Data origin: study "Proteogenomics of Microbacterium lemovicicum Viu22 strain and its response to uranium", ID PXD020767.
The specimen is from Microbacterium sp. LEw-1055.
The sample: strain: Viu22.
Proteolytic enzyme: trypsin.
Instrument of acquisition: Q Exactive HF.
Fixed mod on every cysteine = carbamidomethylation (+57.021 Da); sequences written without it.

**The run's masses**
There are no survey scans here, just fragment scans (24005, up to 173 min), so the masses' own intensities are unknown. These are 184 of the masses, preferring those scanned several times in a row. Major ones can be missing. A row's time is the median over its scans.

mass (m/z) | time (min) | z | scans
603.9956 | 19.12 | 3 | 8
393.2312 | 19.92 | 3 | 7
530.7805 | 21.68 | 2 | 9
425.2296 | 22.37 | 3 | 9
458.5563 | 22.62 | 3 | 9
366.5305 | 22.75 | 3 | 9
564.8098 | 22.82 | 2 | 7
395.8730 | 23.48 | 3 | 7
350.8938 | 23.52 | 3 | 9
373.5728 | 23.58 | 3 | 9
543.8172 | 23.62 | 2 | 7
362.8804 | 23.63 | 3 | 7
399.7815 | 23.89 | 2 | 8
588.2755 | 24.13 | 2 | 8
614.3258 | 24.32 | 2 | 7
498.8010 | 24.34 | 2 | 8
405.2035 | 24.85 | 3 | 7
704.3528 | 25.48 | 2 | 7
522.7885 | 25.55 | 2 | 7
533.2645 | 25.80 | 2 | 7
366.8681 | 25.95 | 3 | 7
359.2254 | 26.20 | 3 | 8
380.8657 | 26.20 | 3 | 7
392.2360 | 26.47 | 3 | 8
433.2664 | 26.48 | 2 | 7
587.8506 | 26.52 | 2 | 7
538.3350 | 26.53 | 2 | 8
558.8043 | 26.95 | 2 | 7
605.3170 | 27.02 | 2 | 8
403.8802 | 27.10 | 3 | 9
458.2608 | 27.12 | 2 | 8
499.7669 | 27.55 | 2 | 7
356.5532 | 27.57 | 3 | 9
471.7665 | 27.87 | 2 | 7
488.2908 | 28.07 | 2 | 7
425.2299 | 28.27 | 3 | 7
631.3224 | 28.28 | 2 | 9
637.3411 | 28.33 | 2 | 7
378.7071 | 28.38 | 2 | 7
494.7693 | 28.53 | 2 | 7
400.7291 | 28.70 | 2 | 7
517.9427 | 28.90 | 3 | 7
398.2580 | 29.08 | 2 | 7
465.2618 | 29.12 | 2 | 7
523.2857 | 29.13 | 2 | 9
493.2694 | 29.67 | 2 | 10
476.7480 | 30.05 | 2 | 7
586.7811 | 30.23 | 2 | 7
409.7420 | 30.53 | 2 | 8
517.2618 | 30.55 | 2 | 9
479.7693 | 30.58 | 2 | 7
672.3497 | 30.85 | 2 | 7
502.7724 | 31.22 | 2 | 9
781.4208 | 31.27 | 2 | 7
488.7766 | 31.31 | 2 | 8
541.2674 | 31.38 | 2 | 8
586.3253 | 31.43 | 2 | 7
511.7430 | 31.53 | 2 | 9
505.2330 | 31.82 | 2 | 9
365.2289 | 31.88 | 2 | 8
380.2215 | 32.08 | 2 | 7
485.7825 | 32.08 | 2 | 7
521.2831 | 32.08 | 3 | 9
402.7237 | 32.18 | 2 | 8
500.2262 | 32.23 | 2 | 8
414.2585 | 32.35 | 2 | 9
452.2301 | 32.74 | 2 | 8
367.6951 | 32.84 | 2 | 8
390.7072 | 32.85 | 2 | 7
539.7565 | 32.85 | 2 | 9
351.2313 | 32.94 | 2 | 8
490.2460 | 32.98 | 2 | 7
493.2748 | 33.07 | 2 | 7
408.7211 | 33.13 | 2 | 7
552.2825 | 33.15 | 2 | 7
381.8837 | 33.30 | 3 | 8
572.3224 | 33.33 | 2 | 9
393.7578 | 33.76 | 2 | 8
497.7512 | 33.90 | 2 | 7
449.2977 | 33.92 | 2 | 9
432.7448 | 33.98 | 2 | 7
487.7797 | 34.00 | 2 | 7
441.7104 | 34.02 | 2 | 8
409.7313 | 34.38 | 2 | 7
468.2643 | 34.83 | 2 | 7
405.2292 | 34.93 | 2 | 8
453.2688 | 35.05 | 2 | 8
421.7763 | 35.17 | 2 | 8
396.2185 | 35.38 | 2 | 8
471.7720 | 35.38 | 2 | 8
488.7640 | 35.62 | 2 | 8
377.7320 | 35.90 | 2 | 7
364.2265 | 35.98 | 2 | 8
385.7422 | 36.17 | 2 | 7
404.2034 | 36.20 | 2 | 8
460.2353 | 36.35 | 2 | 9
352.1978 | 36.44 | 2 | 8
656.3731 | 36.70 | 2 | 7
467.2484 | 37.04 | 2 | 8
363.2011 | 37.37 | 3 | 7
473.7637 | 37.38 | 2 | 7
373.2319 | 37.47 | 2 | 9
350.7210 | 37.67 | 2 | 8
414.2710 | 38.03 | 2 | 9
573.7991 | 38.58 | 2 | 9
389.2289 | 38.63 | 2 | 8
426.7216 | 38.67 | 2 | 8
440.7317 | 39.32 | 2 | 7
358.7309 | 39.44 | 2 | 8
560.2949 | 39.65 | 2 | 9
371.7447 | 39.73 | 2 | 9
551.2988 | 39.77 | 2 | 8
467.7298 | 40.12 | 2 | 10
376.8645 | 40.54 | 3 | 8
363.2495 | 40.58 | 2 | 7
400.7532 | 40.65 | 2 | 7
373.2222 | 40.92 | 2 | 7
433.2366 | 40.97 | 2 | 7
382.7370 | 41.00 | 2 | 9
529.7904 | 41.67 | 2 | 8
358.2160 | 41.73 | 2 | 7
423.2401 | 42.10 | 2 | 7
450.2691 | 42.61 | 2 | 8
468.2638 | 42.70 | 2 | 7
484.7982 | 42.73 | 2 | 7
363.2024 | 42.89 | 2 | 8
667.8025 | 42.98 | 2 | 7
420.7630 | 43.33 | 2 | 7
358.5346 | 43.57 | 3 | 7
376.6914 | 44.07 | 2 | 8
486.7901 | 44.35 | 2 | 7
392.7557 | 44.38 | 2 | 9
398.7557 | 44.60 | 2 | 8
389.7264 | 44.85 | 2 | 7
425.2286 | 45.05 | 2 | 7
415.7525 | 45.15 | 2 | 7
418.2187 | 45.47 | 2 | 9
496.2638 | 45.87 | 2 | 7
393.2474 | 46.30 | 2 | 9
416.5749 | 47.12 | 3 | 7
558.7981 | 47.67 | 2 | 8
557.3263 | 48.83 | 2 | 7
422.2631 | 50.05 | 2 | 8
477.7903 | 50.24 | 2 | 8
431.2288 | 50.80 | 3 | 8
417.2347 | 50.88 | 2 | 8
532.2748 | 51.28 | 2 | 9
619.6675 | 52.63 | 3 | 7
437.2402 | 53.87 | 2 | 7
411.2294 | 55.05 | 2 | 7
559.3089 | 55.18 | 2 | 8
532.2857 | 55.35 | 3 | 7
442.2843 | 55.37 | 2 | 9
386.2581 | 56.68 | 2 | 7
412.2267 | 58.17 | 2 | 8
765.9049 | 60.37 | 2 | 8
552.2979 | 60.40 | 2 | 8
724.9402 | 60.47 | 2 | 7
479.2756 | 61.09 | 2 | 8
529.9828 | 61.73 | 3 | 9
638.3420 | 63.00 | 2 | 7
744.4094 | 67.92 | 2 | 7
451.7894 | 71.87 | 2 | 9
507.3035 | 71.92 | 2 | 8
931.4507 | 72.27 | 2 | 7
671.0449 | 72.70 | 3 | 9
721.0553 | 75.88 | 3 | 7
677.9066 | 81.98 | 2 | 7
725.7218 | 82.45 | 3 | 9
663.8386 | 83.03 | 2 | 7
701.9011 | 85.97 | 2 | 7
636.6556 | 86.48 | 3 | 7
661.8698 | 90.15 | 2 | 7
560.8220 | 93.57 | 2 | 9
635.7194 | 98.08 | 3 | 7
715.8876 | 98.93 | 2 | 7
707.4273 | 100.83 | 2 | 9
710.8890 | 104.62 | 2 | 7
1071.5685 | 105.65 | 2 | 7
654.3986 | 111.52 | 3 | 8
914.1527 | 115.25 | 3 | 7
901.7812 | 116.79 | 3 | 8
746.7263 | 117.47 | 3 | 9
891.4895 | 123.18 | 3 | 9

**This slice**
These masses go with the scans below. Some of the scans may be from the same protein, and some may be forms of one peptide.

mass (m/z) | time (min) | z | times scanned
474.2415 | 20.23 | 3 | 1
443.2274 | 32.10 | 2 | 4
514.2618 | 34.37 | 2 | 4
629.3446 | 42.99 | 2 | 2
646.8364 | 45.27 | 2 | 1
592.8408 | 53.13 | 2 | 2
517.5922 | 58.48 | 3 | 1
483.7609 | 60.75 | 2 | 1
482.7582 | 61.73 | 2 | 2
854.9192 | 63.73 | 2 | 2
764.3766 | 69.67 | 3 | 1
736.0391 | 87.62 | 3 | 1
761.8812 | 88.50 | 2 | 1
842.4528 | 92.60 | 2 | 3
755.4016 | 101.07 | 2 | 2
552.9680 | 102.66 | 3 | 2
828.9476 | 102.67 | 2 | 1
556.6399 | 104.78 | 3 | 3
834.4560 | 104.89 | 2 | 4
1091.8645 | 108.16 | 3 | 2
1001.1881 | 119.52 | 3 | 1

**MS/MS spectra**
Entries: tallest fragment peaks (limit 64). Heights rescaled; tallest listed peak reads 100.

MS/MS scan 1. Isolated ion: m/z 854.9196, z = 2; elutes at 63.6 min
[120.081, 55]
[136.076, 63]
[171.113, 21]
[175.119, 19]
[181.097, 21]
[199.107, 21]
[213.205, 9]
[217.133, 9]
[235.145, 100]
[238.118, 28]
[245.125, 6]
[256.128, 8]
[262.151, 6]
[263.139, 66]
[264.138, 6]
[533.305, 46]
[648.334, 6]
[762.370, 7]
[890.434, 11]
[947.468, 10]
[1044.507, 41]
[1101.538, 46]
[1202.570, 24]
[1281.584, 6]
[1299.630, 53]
Possible sequences:
  VYFPTGPGGANDTGLSR - 99%
From: Aldo/keto reductase (RSA3_14890, A0A147F4A0, Microbacterium testaceum)
Assignments: 175.119 y1, 262.151 y2, 533.305 y5, 648.334 y6, 890.434 y9, 1044.507 y11, 1101.538 y12, 1202.570 y13, 1299.630 y14, 263.139 b2, 947.468 b10, 245.125 b2-H2O, 235.145 a2, 171.113 int GL, 181.097 int PT-H2O, 199.107 int PT, 238.118 int PTG-H2O, 256.128 int PTG, 120.081 immonium F, 136.076 immonium Y

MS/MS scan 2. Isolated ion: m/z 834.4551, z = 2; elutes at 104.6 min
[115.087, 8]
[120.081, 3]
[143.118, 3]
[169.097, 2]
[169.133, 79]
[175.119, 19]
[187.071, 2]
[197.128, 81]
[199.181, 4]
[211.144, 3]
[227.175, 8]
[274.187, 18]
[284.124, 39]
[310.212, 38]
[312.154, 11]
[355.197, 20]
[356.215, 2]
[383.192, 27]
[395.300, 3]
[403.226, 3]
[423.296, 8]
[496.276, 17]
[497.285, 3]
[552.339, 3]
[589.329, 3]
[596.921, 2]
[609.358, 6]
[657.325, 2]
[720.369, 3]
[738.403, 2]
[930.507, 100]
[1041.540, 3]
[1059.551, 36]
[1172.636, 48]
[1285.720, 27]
Possible sequences:
  ADPVILEPLMSVEVR - 99%
Assignments: 175.119 y1, 274.187 y2, 403.226 y3, 589.329 y5, 720.369 y6, 930.507 y8, 1059.551 y9, 1172.636 y10, 1285.720 y11, 187.071 b2, 284.124 b3, 383.192 b4, 496.276 b5, 609.358 b6, 738.403 b7, 1041.540 y9-H2O, 355.197 a4, 169.133 int PV-CO, 197.128 int PV, 199.181 int IL-CO, 211.144 int PL, 227.175 int IL, 310.212 int PVI, 312.154 int DPV, 356.215 int ILE, 423.296 int PVIL, 552.339 int PVILE, 657.325 int PLMSVE

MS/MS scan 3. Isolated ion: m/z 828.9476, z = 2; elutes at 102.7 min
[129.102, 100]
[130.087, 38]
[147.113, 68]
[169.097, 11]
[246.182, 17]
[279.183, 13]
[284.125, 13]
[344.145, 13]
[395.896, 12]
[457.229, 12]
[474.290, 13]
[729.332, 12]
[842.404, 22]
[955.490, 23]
Possible sequences:
  KPADDMAIIVEDLVK - 90%
From: Cold-shock protein (NS220_17430, A0A147ESF3, Microbacterium testaceum)
Assignments: 147.113 y1, 246.182 y2, 474.290 y4, 729.332 b7, 842.404 b8, 955.490 b9, 129.102 y1-H2O, 130.087 y1-NH3, 279.183 b3-H2O, 169.097 int PA, 284.125 int PAD, 344.145 int VED, 457.229 int IVED

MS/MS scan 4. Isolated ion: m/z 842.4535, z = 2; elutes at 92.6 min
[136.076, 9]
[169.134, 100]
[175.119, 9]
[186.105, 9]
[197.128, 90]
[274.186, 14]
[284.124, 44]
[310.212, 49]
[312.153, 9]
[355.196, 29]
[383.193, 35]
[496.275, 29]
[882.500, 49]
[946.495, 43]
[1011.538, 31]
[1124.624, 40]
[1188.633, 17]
Relative to scan 2, this peptide measures about 16.00 Da heavier. Recurring here: scan 2's b3, b4, b5, y1 and y2. Moved by the same mass: scan 2's y8 to 946.495, y10 to 1188.633.
Possible sequences:
  ADPVILEPLM[Oxidation]SVEVR - 90%
Assignments: 175.119 y1, 274.186 y2, 946.495 y8, 1188.633 y10, 284.124 b3, 383.193 b4, 496.275 b5, 882.500 y8-CH4SO, 1011.538 y9-CH4SO, 1124.624 y10-CH4SO, 355.196 a4, 310.212 int PVI, 312.153 int DPV

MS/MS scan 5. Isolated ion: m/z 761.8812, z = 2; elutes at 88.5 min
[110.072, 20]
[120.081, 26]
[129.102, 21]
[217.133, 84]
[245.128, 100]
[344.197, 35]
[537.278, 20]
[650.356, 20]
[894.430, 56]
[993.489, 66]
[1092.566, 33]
Possible sequences:
  GEPFVVEDIAGYAR - 90%
Assignments: 537.278 y5, 650.356 y6, 894.430 y8, 993.489 y9, 1092.566 y10, 217.133 int PF-CO, 245.128 int PF, 344.197 int PFV, 120.081 immonium F

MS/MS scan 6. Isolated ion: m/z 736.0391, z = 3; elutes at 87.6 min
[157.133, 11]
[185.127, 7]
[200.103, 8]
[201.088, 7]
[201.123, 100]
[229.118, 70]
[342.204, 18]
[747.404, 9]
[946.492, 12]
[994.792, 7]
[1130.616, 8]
Possible sequences:
  DLLAEGDSFGAAIAQTEANKGK - 60%
Assignments: 747.404 y7, 946.492 y9, 1130.616 y11, 229.118 b2, 342.204 b3, 201.123 a2, 157.133 int LA-CO, 185.127 int LA, 200.103 int AQ, 201.088 int AE

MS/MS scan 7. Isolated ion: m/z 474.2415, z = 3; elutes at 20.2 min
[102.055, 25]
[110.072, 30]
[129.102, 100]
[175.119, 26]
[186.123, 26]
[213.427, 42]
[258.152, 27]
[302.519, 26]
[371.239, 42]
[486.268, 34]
Possible sequences:
  TRLDSADKPFDR - 85%
From: Thymidylate kinase (tmk, A0AAD3ZZ14, Microbacterium maritypicum)
Assignments: 175.119 y1, 258.152 b2, 371.239 b3, 186.123 b3^2, 486.268 b4

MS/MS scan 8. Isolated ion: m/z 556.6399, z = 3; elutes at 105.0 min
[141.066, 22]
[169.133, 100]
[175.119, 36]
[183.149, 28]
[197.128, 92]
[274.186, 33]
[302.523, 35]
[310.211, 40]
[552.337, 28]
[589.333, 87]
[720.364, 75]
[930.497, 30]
Same neutral mass as scan 2, in a different charge state and at about the same time. Recurring here: scan 2's y1, y2, y5, y6 and y8.
Possible sequences:
  ADPVILEPLMSVEVR - 90%
Assignments: 175.119 y1, 274.186 y2, 589.333 y5, 720.364 y6, 930.497 y8, 169.133 int PV-CO, 197.128 int PV, 310.211 int PVI, 552.337 int PVILE

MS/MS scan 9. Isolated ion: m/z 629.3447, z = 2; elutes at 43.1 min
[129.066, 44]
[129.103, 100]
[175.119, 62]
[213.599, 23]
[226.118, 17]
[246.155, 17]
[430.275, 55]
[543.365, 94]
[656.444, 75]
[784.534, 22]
Possible sequences:
  AGDDDKIIAIAR - 99%
Assignments: 175.119 y1, 246.155 y2, 430.275 y4, 543.365 y5, 656.444 y6, 784.534 y7, 129.066 b2

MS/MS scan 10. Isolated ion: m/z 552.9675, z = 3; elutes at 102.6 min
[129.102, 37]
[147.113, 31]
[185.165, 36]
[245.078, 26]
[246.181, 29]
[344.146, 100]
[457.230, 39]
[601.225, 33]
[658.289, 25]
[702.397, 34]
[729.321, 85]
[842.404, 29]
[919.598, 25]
The same neutral mass as scan 3, in a different charge state and at about the same time. Recurring here: that scan's b7, b8, y1 and y2.
Possible sequences:
  KPADDMAIIVEDLVK - 90%
From: Cold-shock protein (NS220_17430, A0A147ESF3, Microbacterium testaceum)
Assignments: 147.113 y1, 246.181 y2, 702.397 y6, 658.289 b6, 729.321 b7, 842.404 b8, 129.102 y1-H2O, 245.078 int ED, 344.146 int VED, 457.230 int IVED, 601.225 int PADDMA

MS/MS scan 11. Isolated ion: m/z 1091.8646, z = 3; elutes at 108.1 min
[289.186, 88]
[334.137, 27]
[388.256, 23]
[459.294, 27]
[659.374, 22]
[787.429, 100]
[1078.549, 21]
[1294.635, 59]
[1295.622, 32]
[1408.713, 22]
Possible sequences:
  YSTIADQQLTQGCGVMLLTDYQGAAEAVAAK - 60%
Assignments: 289.186 y3, 388.256 y4, 459.294 y5, 659.374 y7, 787.429 y9, 1078.549 y11, 1294.635 y13, 334.137 b3-H2O

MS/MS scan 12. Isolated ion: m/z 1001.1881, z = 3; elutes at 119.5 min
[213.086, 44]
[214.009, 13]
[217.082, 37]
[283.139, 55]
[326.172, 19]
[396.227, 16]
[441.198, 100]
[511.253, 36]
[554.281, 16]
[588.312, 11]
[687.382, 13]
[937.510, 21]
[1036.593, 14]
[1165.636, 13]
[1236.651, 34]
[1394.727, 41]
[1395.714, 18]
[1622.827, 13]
Possible sequences:
  TDTPDLDIIPANIDLSAAEVHLVNEVAR - 90%
Assignments: 588.312 y5, 687.382 y6, 937.510 y8, 1036.593 y9, 1165.636 y10, 1236.651 y11, 1394.727 y13, 1622.827 y15, 217.082 b2, 283.139 int PAN, 326.172 int PDL, 396.227 int IPAN, 441.198 int PDLD, 511.253 int PANID, 554.281 int PDLDI

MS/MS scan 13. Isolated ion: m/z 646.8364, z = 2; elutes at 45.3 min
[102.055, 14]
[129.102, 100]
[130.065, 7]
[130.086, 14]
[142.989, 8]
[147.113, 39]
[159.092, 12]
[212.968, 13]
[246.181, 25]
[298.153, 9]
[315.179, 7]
Possible sequences:
  KWFQDNVEVK - 90%
Assignments: 147.113 y1, 246.181 y2, 315.179 b2, 129.102 y1-H2O, 130.086 y1-NH3, 298.153 b2-NH3, 102.055 immonium E, 159.092 immonium W

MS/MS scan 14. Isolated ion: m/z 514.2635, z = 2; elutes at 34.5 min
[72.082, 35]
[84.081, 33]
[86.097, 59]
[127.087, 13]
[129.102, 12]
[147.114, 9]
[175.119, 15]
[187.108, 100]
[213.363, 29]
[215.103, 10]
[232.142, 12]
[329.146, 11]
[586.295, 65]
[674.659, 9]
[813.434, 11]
Possible sequences:
  DVGGLPAGEGR - 99%
From: Protein tyrosine phosphatase (NS220_15480, A0A147ETX8, Microbacterium testaceum)
Assignments: 175.119 y1, 232.142 y2, 586.295 y6, 215.103 b2, 329.146 b4, 187.108 a2, 72.082 immonium V, 86.097 immonium L/I

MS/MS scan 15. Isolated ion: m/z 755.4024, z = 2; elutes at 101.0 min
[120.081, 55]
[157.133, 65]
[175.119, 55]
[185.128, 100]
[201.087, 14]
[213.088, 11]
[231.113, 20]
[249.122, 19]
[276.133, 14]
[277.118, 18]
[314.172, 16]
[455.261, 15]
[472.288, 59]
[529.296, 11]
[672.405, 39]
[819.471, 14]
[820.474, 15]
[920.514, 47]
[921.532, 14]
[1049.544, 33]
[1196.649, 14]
Possible sequences:
  LAEFETFSLPSLR - 99%
Assignments: 175.119 y1, 472.288 y4, 672.405 y6, 819.471 y7, 920.514 y8, 185.128 b2, 314.172 b3, 455.261 y4-NH3, 157.133 a2, 201.087 int AE, 231.113 int TF-H2O, 249.122 int TF, 277.118 int EF, 120.081 immonium F, 820.474 y7+i

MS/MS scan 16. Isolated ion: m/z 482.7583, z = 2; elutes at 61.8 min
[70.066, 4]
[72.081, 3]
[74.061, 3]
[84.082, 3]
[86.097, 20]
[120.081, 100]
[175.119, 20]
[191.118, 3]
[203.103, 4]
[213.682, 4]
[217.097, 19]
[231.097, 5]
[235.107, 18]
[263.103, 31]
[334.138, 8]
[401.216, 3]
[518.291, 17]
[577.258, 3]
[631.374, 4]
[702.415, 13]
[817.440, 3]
Possible sequences:
  FDALTLER - 99%
Assignments: 175.119 y1, 518.291 y4, 631.374 y5, 702.415 y6, 817.440 y7, 263.103 b2, 334.138 b3, 235.107 a2, 74.061 immonium T, 86.097 immonium L/I, 120.081 immonium F

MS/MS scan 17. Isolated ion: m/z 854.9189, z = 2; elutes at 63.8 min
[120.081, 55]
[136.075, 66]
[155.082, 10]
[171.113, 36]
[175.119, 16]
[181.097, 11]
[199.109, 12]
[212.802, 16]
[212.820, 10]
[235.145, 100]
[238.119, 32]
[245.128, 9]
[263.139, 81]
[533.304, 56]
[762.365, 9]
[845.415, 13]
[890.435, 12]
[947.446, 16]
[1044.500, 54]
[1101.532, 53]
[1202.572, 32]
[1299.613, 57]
The same precursor as scan 1 and at about the same time. Shared peaks include scan 1's b10, y1, y5, y9, y11, y12, y13 and y14.
Possible sequences:
  VYFPTGPGGANDTGLSR - 99%
From: Aldo/keto reductase (RSA3_14890, A0A147F4A0, Microbacterium testaceum)
Assignments: 175.119 y1, 533.304 y5, 762.365 y7, 890.435 y9, 1044.500 y11, 1101.532 y12, 1202.572 y13, 1299.613 y14, 263.139 b2, 947.446 b10, 245.128 b2-H2O, 235.145 a2, 155.082 int GP, 171.113 int GL, 181.097 int PT-H2O, 199.109 int PT, 120.081 immonium F, 136.075 immonium Y

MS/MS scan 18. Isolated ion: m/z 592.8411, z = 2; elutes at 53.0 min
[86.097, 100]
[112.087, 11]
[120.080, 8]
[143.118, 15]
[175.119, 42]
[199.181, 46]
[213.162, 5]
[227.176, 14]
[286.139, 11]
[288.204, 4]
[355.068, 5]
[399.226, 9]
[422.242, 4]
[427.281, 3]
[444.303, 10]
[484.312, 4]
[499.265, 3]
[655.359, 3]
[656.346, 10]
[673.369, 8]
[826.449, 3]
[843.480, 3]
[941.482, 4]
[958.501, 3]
Possible sequences:
  LLDGIGGDLRR - 99%
From: Cold-shock protein (NS220_17430, A0A147ESF3, Microbacterium testaceum)
Assignments: 175.119 y1, 444.303 y3, 673.369 y6, 843.480 y8, 422.242 y8^2, 958.501 y9, 227.176 b2, 399.226 b4, 427.281 y3-NH3, 655.359 y6-H2O, 656.346 y6-NH3, 826.449 y8-NH3, 941.482 y9-NH3, 199.181 a2, 286.139 int LDG, 86.097 immonium L/I, 112.087 immonium R-NH3

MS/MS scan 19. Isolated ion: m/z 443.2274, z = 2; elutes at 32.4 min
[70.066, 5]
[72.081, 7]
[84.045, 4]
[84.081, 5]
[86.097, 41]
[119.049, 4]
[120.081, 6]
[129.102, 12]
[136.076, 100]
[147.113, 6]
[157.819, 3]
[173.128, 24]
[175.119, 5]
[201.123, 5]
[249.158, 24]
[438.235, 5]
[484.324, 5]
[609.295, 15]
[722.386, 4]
Possible sequences:
  YLGNSGFK - 99%
From: Aldo/keto reductase (RSA3_14890, A0A147F4A0, Microbacterium testaceum)
Assignments: 147.113 y1, 438.235 y4, 609.295 y6, 722.386 y7, 129.102 y1-H2O, 249.158 a2, 84.081 immonium K-NH3, 86.097 immonium L/I, 120.081 immonium F, 136.076 immonium Y

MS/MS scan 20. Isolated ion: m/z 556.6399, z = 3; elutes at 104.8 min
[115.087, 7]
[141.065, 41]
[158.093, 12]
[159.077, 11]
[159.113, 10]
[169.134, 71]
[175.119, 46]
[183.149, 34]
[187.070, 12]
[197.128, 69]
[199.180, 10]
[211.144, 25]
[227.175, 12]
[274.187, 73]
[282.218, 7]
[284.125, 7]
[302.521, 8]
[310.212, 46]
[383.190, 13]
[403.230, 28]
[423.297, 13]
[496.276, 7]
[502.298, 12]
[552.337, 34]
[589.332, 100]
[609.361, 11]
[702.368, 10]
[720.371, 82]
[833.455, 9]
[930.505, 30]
Same precursor as scan 8 and at about the same time. The peaks in common include that scan's y1, y2, y5, y6 and y8.
Possible sequences:
  ADPVILEPLMSVEVR - 99%
Assignments: 175.119 y1, 274.187 y2, 403.230 y3, 502.298 y4, 589.332 y5, 720.371 y6, 833.455 y7, 930.505 y8, 187.070 b2, 284.125 b3, 383.190 b4, 496.276 b5, 609.361 b6, 158.093 y1-NH3, 159.077 a2, 169.134 int PV-CO, 183.149 int PL-CO, 197.128 int PV, 199.180 int IL-CO, 211.144 int PL, 227.175 int IL, 310.212 int PVI, 423.297 int PVIL, 552.337 int PVILE

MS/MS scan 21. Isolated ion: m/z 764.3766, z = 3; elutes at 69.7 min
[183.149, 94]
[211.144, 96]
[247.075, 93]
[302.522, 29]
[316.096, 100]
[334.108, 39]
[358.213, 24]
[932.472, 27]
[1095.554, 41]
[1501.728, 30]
Possible sequences:
  MDSVPIFPATHYAAGTETVQR - 90%
Assignments: 932.472 y9, 1095.554 y10, 247.075 b2, 334.108 b3, 1501.728 b14, 316.096 b3-H2O, 183.149 int PI-CO, 211.144 int PI, 358.213 int PIF

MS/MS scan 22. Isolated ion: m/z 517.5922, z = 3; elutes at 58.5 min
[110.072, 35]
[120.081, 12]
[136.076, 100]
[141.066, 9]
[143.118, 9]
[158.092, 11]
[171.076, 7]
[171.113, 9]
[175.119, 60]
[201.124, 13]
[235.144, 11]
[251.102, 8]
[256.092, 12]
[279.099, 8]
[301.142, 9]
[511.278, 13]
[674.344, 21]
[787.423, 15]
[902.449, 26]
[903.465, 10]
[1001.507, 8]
Possible sequences:
  LGTDYVDLYQAHR - 99%
From: Aldo/keto reductase (RSA3_14890, A0A147F4A0, Microbacterium testaceum)
Assignments: 175.119 y1, 511.278 y4, 674.344 y5, 787.423 y6, 902.449 y7, 1001.507 y8, 171.113 b2, 158.092 y1-NH3, 143.118 a2, 251.102 int DY-CO, 279.099 int DY, 110.072 immonium H, 136.076 immonium Y

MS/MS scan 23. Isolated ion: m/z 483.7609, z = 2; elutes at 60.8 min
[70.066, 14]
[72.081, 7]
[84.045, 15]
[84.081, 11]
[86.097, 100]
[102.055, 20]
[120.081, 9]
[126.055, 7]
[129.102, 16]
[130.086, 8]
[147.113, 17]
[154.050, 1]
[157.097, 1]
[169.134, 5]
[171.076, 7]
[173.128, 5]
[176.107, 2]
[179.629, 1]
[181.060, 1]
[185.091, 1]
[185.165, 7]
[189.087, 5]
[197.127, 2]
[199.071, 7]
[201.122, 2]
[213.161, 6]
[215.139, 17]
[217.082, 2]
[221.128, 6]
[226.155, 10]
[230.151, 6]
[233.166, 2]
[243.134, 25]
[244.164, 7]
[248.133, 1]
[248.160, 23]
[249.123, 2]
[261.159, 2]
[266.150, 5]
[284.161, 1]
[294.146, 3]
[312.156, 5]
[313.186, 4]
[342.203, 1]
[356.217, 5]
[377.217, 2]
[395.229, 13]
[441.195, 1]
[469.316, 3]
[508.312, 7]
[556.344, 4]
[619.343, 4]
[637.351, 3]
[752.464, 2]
Possible sequences:
  ESLEIFTK - 99%
From: Aldo/keto reductase (RSA3_14890, A0A147F4A0, Microbacterium testaceum)
Assignments: 147.113 y1, 248.160 y2, 395.229 y3, 508.312 y4, 637.351 y5, 217.082 b2, 129.102 y1-H2O, 130.086 y1-NH3, 230.151 y2-H2O, 377.217 y3-H2O, 619.343 y5-H2O, 199.071 b2-H2O, 312.156 b3-H2O, 441.195 b4-H2O, 102.055 a1, 189.087 a2, 173.128 int SL-CO, 201.122 int SL, 221.128 int FT-CO, 233.166 int IF-CO, 249.123 int FT, 261.159 int IF, 84.045 immonium E-H2O, 84.081 immonium K-NH3, 86.097 immonium L/I, 120.081 immonium F
Likely interfering peptide: IELVLEPVSPKPK (3+), giving 243.134 b2, 244.164 y2, 356.217 b3, 469.316 y4, 556.344 y5, 752.464 y7

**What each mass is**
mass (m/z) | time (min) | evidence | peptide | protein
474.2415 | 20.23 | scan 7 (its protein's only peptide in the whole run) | TRLDSADKPFDR | tmk (rests on one peptide)
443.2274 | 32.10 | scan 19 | YLGNSGFK | Aldo/keto reductase (A0A147F4A0)
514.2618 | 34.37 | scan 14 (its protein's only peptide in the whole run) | DVGGLPAGEGR | Protein tyrosine phosphatase (A0A147ETX8) (rests on one peptide)
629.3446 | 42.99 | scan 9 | AGDDDKIIAIAR | -
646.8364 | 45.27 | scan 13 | KWFQDNVEVK | -
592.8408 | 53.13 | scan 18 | LLDGIGGDLRR | Cold-shock protein (A0A147ESF3)
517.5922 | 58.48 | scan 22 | LGTDYVDLYQAHR | Aldo/keto reductase (A0A147F4A0)
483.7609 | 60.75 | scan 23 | ESLEIFTK | Aldo/keto reductase (A0A147F4A0)
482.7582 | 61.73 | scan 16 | FDALTLER | -
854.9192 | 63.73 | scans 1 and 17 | VYFPTGPGGANDTGLSR | Aldo/keto reductase (A0A147F4A0)
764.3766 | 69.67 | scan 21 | MDSVPIFPATHYAAGTETVQR | -
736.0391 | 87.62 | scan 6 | DLLAEGDSFGAAIAQTEANKGK (uncertain) | -
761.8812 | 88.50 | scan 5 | GEPFVVEDIAGYAR | -
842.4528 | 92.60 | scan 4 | ADPVILEPLM[Oxidation]SVEVR | -
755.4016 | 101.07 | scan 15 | LAEFETFSLPSLR | -
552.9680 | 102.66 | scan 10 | KPADDMAIIVEDLVK | Cold-shock protein (A0A147ESF3)
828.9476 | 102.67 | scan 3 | KPADDMAIIVEDLVK | Cold-shock protein (A0A147ESF3)
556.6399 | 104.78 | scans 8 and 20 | ADPVILEPLMSVEVR | -
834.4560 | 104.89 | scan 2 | ADPVILEPLMSVEVR | -
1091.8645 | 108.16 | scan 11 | YSTIADQQLTQGCGVMLLTDYQGAAEAVAAK (uncertain) | -
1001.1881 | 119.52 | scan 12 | TDTPDLDIIPANIDLSAAEVHLVNEVAR | -

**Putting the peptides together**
- Scans 1, 17, 19, 22 and 23: 4 peptides of Aldo/keto reductase (RSA3_14890, A0A147F4A0, Microbacterium testaceum). These scans cover residues 6-13, 74-98 and 112-124 of its 337 residues.
- Scans 3, 10 and 18: 2 peptides of Cold-shock protein (NS220_17430, A0A147ESF3, Microbacterium testaceum). These scans cover residues 77-102 of its 127 residues.